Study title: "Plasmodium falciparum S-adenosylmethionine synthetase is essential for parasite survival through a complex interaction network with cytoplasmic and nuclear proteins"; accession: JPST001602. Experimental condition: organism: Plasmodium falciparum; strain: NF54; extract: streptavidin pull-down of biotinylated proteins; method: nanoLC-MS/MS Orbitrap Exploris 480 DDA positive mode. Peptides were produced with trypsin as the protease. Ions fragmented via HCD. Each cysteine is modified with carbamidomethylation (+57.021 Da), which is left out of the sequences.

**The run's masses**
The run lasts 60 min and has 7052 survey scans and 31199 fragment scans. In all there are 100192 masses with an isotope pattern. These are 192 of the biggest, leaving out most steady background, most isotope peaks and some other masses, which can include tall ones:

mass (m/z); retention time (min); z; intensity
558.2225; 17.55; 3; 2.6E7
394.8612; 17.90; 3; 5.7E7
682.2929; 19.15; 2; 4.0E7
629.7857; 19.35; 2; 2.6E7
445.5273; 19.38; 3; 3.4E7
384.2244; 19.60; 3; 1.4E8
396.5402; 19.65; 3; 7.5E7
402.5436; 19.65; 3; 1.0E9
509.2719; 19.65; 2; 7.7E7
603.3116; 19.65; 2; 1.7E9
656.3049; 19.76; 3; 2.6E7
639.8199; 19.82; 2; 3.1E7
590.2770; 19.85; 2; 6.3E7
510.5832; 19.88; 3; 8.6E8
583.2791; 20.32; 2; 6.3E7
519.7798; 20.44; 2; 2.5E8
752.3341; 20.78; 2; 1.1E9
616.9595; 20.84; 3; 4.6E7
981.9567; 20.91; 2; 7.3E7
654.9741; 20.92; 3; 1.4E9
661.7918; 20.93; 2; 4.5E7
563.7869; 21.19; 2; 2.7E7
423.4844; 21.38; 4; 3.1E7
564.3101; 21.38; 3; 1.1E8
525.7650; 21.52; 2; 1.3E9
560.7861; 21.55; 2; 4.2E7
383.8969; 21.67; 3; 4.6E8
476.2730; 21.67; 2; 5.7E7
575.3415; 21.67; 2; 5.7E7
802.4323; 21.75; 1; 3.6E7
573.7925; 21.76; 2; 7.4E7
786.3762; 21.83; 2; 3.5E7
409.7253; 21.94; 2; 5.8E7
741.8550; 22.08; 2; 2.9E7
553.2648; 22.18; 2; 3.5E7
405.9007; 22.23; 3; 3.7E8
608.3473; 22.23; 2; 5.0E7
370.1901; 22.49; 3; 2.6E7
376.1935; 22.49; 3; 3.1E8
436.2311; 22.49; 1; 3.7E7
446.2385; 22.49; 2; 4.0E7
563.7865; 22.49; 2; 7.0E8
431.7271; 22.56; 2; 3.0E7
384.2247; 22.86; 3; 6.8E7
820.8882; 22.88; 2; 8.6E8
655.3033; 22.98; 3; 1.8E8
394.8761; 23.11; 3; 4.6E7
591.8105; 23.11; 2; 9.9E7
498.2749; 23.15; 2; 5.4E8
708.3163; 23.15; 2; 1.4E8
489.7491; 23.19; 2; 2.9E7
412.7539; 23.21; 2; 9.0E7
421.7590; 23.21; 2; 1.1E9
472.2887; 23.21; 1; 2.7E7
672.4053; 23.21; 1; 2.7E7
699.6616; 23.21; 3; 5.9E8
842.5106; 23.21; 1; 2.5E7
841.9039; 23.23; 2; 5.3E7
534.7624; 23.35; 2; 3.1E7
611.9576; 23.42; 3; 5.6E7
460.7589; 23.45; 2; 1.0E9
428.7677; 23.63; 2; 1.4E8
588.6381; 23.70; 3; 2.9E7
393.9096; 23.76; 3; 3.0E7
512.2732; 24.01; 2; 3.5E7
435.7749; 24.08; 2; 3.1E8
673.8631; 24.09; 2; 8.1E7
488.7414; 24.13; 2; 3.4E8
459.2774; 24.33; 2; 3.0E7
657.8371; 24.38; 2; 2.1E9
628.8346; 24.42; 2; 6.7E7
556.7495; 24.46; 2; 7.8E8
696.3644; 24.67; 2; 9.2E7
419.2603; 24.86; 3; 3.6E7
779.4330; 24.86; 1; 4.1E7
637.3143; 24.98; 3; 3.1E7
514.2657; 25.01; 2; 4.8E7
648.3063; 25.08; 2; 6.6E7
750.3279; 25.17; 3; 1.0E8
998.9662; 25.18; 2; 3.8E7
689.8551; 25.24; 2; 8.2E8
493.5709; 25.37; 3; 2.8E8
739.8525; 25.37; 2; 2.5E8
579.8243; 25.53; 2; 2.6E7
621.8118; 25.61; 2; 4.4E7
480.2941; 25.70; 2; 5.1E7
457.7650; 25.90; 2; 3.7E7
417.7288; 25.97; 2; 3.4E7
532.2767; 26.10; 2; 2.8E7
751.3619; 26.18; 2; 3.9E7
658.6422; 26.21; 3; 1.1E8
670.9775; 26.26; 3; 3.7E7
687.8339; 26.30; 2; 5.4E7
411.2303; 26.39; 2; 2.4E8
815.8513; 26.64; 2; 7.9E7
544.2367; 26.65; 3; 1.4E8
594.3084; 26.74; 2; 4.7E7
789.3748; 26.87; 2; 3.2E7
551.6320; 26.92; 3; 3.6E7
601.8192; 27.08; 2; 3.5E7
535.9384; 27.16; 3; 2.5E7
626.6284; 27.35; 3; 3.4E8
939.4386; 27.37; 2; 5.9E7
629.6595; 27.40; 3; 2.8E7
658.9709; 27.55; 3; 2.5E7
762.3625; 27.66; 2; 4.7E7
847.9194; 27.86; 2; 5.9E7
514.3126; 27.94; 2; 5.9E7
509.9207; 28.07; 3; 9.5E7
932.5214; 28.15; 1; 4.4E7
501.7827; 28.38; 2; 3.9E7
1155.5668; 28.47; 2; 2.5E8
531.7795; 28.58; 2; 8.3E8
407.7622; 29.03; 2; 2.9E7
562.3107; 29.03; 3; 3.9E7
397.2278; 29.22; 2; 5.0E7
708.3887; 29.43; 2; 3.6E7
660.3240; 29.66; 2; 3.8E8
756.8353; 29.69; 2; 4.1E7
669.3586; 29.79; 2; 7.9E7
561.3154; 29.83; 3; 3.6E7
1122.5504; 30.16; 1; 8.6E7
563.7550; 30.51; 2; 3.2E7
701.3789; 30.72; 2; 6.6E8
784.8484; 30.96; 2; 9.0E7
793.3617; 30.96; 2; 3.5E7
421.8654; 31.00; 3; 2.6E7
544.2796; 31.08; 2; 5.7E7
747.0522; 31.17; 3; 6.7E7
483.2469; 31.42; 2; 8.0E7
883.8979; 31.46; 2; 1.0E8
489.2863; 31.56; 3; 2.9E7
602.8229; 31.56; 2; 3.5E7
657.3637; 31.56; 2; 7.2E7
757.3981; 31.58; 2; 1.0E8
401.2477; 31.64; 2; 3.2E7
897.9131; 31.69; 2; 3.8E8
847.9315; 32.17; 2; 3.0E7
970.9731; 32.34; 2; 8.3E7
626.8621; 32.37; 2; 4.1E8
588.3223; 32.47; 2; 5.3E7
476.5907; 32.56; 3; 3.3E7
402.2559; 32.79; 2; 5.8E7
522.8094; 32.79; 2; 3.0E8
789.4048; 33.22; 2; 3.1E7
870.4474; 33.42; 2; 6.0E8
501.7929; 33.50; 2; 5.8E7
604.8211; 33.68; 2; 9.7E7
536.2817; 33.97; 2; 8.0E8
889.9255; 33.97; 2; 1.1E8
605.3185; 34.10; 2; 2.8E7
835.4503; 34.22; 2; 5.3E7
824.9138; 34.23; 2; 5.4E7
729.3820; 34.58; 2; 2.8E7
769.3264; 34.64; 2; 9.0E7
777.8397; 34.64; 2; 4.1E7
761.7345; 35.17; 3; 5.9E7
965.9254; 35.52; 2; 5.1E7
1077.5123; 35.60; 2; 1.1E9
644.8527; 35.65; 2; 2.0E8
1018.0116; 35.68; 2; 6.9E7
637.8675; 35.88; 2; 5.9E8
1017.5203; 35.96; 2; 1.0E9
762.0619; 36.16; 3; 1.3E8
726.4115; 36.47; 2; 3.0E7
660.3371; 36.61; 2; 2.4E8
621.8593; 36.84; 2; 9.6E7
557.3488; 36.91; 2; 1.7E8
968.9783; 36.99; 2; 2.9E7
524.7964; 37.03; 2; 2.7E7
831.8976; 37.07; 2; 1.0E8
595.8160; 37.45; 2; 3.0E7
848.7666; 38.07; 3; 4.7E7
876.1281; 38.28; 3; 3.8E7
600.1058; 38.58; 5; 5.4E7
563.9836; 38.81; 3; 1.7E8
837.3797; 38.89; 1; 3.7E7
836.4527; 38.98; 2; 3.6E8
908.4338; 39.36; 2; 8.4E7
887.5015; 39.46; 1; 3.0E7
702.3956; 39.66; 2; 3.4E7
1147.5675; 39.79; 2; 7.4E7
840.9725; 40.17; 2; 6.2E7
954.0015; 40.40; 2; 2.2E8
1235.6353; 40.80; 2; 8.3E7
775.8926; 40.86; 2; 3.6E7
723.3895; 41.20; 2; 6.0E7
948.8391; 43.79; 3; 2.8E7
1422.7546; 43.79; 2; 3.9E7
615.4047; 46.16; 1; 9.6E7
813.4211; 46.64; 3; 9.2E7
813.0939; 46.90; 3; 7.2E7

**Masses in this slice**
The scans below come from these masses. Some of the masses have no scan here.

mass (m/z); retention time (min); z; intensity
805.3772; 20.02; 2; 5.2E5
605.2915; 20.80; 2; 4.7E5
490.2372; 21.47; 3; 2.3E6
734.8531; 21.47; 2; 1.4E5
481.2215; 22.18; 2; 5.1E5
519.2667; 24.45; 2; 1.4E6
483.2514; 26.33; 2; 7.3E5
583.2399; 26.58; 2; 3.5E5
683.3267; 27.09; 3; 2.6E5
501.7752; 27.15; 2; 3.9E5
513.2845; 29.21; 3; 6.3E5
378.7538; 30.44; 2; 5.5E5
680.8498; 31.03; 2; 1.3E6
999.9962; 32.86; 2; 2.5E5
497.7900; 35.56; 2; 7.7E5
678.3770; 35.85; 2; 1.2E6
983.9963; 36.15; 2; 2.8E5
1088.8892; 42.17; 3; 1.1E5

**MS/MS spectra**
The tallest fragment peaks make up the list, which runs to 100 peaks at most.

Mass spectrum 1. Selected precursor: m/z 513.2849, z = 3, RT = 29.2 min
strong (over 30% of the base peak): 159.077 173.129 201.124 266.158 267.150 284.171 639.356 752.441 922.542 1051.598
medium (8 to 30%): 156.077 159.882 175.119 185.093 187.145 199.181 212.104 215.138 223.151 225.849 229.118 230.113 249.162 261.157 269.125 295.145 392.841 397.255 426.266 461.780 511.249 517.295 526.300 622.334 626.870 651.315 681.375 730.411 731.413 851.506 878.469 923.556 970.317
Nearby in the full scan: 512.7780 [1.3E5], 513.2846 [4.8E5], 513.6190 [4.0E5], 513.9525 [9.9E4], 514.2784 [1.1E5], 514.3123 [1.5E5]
Call: GTQTVEAVLNQIHK
Match confidence: firm
Peak identities: 752.441 y6 | 173.129 int TV-28 | 639.356 y5 | 284.171 y2 | 922.542 y8 | 201.124 int TV | 1051.598 y9 | 159.077 b2 | 267.150 y2-17 | 212.104 int TQ-18 | 851.506 y7 | 622.334 y5-17 | 526.300 y9^2 | 230.113 int TQ | 397.255 y3 | 681.375 y12-18^2 | 269.125 b3-18 | 229.118 int VE | 517.295 y9-18^2 | 426.266 y7^2 | 461.780 y8^2

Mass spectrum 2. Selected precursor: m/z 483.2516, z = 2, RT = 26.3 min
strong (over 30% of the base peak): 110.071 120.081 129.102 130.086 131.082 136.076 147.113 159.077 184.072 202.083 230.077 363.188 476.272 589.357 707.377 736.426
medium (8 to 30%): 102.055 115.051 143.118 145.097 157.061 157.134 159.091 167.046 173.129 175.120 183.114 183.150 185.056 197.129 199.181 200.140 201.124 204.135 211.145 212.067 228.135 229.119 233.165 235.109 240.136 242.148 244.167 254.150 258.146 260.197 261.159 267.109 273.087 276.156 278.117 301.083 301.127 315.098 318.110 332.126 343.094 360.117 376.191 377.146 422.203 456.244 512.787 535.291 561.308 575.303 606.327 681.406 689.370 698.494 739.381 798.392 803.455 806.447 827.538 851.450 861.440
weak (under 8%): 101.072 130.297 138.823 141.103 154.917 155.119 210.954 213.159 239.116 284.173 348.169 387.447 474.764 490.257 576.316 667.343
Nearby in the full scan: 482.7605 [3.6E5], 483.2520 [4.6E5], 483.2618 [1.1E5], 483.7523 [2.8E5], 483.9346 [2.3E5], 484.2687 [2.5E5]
Call: NDFLLSEK
Match confidence: firm
Peak identities: 120.081 Imm-F | 476.272 y4 | 589.357 y5 | 363.188 y3 | 147.113 y1 | 129.102 y1-18 | 230.077 b2 | 202.083 a2 | 736.426 y6 | 130.086 y1-17 | 377.146 b3 | 276.156 y2 | 258.146 y2-18 | 851.450 y7 | 102.055 Imm-E | 360.117 b3-17 | 212.067 b2-18

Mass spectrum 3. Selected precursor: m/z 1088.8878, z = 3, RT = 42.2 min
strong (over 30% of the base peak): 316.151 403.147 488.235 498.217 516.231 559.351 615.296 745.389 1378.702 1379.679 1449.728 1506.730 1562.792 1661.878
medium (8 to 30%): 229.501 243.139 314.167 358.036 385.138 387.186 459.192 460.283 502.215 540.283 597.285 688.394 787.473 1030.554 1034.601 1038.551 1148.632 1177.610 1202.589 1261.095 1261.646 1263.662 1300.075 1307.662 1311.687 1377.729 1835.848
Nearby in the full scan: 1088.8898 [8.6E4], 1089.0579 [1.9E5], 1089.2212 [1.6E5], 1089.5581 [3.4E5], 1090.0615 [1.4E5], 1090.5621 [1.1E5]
Call: AM[Oxidation]GINGTEVAKEASDIVLADDNFNTIVEAIK
Match confidence: good
Peak identities: 1562.792 y14 | 1449.728 y13 | 1378.702 y12 | 403.147 int EASD | 1661.878 y15 | 316.151 int SDI | 559.351 y5 | 1148.632 y10 | 387.186 int GTEV | 1034.601 y9 | 460.283 y4 | 1263.662 y11

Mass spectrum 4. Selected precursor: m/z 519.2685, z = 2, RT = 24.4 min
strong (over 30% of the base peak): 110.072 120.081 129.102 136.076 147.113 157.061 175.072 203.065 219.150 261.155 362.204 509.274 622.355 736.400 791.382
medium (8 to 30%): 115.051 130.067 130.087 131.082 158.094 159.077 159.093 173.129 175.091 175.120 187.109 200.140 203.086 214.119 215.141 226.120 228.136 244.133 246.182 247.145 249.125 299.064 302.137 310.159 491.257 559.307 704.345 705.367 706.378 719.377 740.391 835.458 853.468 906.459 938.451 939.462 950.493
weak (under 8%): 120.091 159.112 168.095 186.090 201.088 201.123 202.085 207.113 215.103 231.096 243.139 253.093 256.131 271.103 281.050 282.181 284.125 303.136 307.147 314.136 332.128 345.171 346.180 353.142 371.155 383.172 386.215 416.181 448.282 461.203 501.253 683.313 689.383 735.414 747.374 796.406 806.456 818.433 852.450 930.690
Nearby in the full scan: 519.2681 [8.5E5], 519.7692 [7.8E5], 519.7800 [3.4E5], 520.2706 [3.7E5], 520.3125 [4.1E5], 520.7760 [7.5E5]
Call: SDVNIFTNK
Match confidence: firm
Peak identities: 120.081 Imm-F | 509.274 y4 | 129.102 y1-18 | 736.400 y6 | 203.065 b2 | 362.204 y3 | 261.155 y2 | 147.113 y1 | 175.072 a2 | 622.355 y5 | 835.458 y7 | 130.087 y1-17 | 302.137 b3 | 950.493 y8 | 244.133 y2-17 | 491.257 y4-18 | 719.377 y6-17 | 416.181 b4 | 284.125 b3-18 | 818.433 y7-17

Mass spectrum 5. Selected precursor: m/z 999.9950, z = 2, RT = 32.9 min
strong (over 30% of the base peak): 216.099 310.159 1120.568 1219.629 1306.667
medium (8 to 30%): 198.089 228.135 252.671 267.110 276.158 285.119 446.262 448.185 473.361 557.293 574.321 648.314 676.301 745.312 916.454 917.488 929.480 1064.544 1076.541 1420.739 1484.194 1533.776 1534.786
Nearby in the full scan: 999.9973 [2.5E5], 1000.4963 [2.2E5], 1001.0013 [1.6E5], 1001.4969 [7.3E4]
Call: NTSYNLSVGFENVQGLEK
Match confidence: good
Peak identities: 1120.568 y10 | 1306.667 y12 | 216.099 b2 | 1219.629 y11 | 446.262 y4 | 574.321 y5 | 285.119 b3-18 | 1534.786 y14+i | 1533.776 y14 | 448.185 b4-18 | 198.089 b2-18 | 676.301 b6-17 | 276.158 y2 | 228.135 int NL | 557.293 y5-17

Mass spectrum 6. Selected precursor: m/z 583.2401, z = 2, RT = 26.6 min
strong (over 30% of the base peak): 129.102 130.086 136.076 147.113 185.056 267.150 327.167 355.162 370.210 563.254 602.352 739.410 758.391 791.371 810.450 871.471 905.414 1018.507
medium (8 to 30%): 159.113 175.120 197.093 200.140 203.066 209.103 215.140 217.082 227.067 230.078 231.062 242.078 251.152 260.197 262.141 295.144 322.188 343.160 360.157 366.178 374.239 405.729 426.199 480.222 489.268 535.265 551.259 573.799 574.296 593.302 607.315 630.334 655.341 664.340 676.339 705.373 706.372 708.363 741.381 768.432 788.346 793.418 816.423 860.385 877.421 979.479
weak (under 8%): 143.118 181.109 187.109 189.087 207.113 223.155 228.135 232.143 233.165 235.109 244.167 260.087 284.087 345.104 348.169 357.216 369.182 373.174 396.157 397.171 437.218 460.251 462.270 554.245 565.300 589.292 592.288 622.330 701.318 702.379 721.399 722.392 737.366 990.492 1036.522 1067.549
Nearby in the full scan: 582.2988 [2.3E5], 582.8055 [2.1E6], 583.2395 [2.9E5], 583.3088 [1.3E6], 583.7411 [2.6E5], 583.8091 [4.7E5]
Call: DDFSFYEDK
Match confidence: good
Peak identities: 147.113 y1 | 129.102 y1-18 | 130.086 y1-17 | 136.076 Imm-Y | 231.062 b2 | 788.346 y6 | 203.066 a2 | 262.141 y2 | 701.318 y5 | 554.245 y4 | 373.174 y3-18

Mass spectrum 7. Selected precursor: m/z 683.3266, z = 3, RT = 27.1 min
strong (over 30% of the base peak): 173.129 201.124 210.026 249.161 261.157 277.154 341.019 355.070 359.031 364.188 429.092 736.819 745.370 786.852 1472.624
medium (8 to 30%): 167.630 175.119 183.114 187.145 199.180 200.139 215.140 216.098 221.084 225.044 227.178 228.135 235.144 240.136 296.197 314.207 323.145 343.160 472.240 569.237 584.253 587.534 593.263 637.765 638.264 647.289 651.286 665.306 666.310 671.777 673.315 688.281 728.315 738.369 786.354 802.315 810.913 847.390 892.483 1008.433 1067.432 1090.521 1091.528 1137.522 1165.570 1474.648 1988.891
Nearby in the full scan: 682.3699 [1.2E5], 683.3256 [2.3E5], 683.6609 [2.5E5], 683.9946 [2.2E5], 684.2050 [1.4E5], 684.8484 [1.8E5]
Call: ISLYVPTHEQNDMNQMK
Match confidence: firm
Peak identities: 736.819 y12^2 | 1472.624 y12 | 173.129 a2 | 201.124 b2 | 364.188 int SLY | 786.852 y13^2+i | 296.197 b3-18 | 786.354 y13^2 | 638.264 y10^2+i | 637.765 y10^2 | 651.286 y5 | 688.281 y11^2 | 183.114 b2-18 | 728.315 y12-17^2 | 1008.433 y8 | 314.207 b3 | 569.237 y9^2

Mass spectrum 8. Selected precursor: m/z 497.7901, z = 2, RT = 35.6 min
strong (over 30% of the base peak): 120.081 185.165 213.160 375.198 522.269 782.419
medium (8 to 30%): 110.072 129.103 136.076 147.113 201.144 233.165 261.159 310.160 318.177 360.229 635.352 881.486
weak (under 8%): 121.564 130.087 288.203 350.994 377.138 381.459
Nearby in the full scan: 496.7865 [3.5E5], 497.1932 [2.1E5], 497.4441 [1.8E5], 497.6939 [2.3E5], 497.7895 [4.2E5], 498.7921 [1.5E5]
Call: LVFLFGGNK
Match confidence: firm
Peak identities: 185.165 a2 | 782.419 y7 | 120.081 Imm-F | 522.269 y5 | 213.160 b2 | 375.198 y4 | 635.352 y6 | 261.159 y2 | 129.103 y1-18 | 147.113 y1 | 318.177 y3 | 360.229 b3 | 881.486 y8 | 130.087 y1-17

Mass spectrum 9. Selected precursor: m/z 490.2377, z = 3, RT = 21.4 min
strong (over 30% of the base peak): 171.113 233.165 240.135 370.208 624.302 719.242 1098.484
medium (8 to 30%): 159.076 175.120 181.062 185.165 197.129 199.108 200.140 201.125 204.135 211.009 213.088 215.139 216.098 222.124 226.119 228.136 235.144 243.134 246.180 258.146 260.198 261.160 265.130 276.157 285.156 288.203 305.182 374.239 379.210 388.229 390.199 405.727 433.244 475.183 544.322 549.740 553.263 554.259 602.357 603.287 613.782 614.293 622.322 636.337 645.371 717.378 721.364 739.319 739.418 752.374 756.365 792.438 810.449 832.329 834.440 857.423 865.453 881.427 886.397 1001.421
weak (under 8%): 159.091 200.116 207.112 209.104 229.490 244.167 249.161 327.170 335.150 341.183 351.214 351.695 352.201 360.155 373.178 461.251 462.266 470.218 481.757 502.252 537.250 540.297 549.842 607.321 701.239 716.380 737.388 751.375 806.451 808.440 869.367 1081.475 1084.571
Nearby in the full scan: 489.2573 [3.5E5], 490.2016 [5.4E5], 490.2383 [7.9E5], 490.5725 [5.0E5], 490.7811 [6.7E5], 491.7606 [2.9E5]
Call: IEKPDFDAYNEK
Match confidence: firm
Peak identities: 1098.484 y9 | 624.302 y5 | 553.263 y4 | 215.139 a2 | 258.146 y2-18 | 549.740 y9^2 | 390.199 y3 | 276.157 y2 | 1001.421 y8 | 886.397 y7 | 613.782 y10^2 | 243.134 b2 | 739.319 y6 | 373.178 y3-17 | 869.367 y7-17
Likely interfering peptide: LGYTGVVNR/2 at m/z 489.77, with 171.113 b2 | 175.120 y1 | 388.229 y3 | 544.322 y5 | 645.371 y6 | 865.453 y8

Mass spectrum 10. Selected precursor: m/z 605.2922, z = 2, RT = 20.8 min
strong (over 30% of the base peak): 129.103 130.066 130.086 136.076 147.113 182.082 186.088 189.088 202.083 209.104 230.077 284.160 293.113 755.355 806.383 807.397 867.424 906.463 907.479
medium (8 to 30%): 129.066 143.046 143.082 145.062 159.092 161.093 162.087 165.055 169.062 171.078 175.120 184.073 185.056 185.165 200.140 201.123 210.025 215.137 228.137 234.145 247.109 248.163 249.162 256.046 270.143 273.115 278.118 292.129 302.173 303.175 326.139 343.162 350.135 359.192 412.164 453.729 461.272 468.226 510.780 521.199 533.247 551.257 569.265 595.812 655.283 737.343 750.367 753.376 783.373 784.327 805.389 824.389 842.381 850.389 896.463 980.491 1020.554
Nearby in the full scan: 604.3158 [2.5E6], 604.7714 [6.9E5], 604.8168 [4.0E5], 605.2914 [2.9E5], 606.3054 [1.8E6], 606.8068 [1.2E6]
Call: NDINYENLSK
Match confidence: firm
Peak identities: 230.077 b2 | 136.076 Imm-Y | 129.103 y1-18 | 147.113 y1 | 867.424 y7 | 202.083 a2 | 130.086 y1-17 | 753.376 y6 | 343.162 b3 | 850.389 y7-17 | 461.272 y4 | 326.139 b3-17 | 234.145 y2 | 521.199 int NYEN

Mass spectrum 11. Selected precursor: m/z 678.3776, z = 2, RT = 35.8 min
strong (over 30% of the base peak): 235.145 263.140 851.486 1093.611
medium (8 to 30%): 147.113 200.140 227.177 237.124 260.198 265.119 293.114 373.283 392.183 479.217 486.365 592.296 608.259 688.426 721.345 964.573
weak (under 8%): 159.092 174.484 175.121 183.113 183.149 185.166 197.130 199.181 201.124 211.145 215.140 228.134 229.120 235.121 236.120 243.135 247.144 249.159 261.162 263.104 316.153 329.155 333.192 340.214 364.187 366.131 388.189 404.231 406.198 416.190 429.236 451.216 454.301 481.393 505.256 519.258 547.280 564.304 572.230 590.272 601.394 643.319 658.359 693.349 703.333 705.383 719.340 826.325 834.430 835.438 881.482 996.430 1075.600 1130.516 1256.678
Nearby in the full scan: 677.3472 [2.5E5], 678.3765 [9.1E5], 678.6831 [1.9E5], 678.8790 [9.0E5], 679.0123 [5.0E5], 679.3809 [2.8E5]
Call: VYELYSDIILK
Match confidence: firm
Peak identities: 235.145 a2 | 263.140 b2 | 851.486 y7 | 1093.611 y9 | 964.573 y8 | 392.183 b3 | 688.426 y6 | 293.114 int YE | 479.217 int LYSD | 147.113 y1 | 260.198 y2 | 486.365 y4 | 265.119 int YE-28 | 373.283 y3 | 227.177 int II | 215.140 int EL-28 | 429.236 int SDII | 366.131 int YSD | 316.153 int SDI | 1075.600 y9-18 | 199.181 int II-28 | 243.135 int EL | 601.394 y5 | 406.198 int YEL | 1256.678 y10 | 364.187 a3 | 229.120 int DI | 388.189 int YEL-18 | 201.124 int DI-28

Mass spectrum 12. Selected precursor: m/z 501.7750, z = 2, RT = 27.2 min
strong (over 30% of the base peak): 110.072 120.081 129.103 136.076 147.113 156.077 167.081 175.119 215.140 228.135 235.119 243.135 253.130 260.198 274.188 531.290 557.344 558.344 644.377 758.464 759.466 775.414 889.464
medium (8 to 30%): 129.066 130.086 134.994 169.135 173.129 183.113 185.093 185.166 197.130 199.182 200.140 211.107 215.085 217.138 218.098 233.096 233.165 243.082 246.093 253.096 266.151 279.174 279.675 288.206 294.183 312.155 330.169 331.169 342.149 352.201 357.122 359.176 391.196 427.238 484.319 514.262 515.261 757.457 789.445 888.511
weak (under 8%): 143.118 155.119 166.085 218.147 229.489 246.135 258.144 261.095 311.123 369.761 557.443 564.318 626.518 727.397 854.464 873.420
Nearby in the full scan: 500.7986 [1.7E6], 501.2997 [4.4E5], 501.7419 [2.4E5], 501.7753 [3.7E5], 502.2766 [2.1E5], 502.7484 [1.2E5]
Call: LNMINEIR
Match confidence: firm
Peak identities: 228.135 b2 | 775.414 y6 | 531.290 y4 | 644.377 y5 | 889.464 y7 | 175.119 y1 | 288.206 y2 | 200.140 a2 | 211.107 b2-17 | 266.151 y4^2 | 359.176 b3 | 342.149 b3-17 | 514.262 y4-17

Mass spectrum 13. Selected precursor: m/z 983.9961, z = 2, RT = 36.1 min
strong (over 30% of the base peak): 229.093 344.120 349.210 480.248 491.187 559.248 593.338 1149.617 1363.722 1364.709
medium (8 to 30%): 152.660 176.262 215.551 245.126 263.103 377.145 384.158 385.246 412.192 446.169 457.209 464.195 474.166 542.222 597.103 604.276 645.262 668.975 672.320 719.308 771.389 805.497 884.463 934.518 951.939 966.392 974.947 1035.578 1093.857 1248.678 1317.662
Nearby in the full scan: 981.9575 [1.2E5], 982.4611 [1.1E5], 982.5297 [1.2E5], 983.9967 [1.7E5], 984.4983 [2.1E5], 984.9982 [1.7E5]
Call: FDNNIDVNTEIVIMTTK
Match confidence: firm
Peak identities: 1363.722 y12 | 480.248 y4 | 1149.617 y10 | 491.187 b4 | 349.210 y3 | 229.093 int NN | 593.338 y5 | 344.120 int DNN | 934.518 y8 | 263.103 b2 | 474.166 b4-17 | 604.276 b5 | 1248.678 y11 | 719.308 b6 | 805.497 y7 | 377.145 b3 | 1035.578 y9

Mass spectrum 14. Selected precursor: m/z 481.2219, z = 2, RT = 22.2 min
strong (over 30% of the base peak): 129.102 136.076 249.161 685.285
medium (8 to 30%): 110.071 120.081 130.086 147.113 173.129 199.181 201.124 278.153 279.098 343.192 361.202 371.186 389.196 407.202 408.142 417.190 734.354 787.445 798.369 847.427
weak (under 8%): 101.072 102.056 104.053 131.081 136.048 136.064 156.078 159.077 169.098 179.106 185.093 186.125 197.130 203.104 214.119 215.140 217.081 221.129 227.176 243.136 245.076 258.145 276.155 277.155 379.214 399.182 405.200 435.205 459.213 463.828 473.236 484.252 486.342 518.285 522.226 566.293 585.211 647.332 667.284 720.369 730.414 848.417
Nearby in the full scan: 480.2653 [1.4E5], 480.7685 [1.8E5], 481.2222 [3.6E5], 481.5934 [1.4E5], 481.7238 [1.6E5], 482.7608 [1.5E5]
Call: YIYDEMK
Match confidence: firm
Peak identities: 136.076 Imm-Y | 249.161 a2 | 685.285 y5 | 129.102 y1-18 | 147.113 y1 | 278.153 y2 | 408.142 int YDE | 130.086 y1-17 | 798.369 y6 | 522.226 y4 | 277.155 b2 | 102.056 Imm-E | 104.053 Imm-M

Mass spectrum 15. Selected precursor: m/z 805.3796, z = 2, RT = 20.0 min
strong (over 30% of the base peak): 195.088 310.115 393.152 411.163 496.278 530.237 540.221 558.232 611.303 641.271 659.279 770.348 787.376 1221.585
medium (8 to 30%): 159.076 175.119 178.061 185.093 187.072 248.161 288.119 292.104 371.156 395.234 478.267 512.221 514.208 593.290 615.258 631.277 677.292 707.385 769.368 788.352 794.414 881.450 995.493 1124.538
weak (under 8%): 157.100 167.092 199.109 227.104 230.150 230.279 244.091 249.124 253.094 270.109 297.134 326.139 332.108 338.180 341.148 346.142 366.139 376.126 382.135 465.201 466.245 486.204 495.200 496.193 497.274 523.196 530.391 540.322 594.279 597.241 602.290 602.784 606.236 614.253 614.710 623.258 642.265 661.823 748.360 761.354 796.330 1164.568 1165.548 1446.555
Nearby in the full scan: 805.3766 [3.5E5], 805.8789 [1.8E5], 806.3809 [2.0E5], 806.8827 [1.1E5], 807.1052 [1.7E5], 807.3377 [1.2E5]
Call: GETTPENSSGLAQYR
Match confidence: firm
Peak identities: 611.303 y11^2 | 1221.585 y11 | 371.156 b4-18 | 881.450 y8 | 995.493 y9 | 175.119 y1 | 187.072 b2 | 794.414 y7 | 288.119 b3 | 707.385 y6 | 1124.538 y10 | 615.258 b6 | 159.076 a2 | 270.109 b3-18 | 661.823 y12^2 | 338.180 y2 | 466.245 y3 | 341.148 int PEN | 602.784 y11-17^2 | 602.290 y11-18^2

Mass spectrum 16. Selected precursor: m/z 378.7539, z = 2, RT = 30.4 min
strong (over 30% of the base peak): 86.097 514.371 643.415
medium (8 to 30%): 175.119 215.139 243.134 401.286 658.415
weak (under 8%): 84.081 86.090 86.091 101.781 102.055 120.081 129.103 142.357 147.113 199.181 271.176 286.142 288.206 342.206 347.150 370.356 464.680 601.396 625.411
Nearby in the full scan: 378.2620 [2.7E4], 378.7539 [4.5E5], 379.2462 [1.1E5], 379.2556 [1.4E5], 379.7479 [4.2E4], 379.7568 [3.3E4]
Call: unidentified

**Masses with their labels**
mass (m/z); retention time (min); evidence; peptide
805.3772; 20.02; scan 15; GETTPENSSGLAQYR
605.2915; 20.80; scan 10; NDINYENLSK
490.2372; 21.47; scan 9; IEKPDFDAYNEK
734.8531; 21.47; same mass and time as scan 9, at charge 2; IEKPDFDAYNEK
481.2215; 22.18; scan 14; YIYDEMK
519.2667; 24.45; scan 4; SDVNIFTNK
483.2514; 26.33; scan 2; NDFLLSEK
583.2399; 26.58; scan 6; DDFSFYEDK
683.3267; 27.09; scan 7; ISLYVPTHEQNDMNQMK
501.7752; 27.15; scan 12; LNMINEIR
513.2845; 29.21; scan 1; GTQTVEAVLNQIHK
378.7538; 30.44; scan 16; unknown
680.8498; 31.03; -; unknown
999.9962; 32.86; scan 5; NTSYNLSVGFENVQGLEK
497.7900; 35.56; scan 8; LVFLFGGNK
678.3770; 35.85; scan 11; VYELYSDIILK
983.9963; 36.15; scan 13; FDNNIDVNTEIVIMTTK
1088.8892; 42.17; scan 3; AM[Oxidation]GINGTEVAKEASDIVLADDNFNTIVEAIK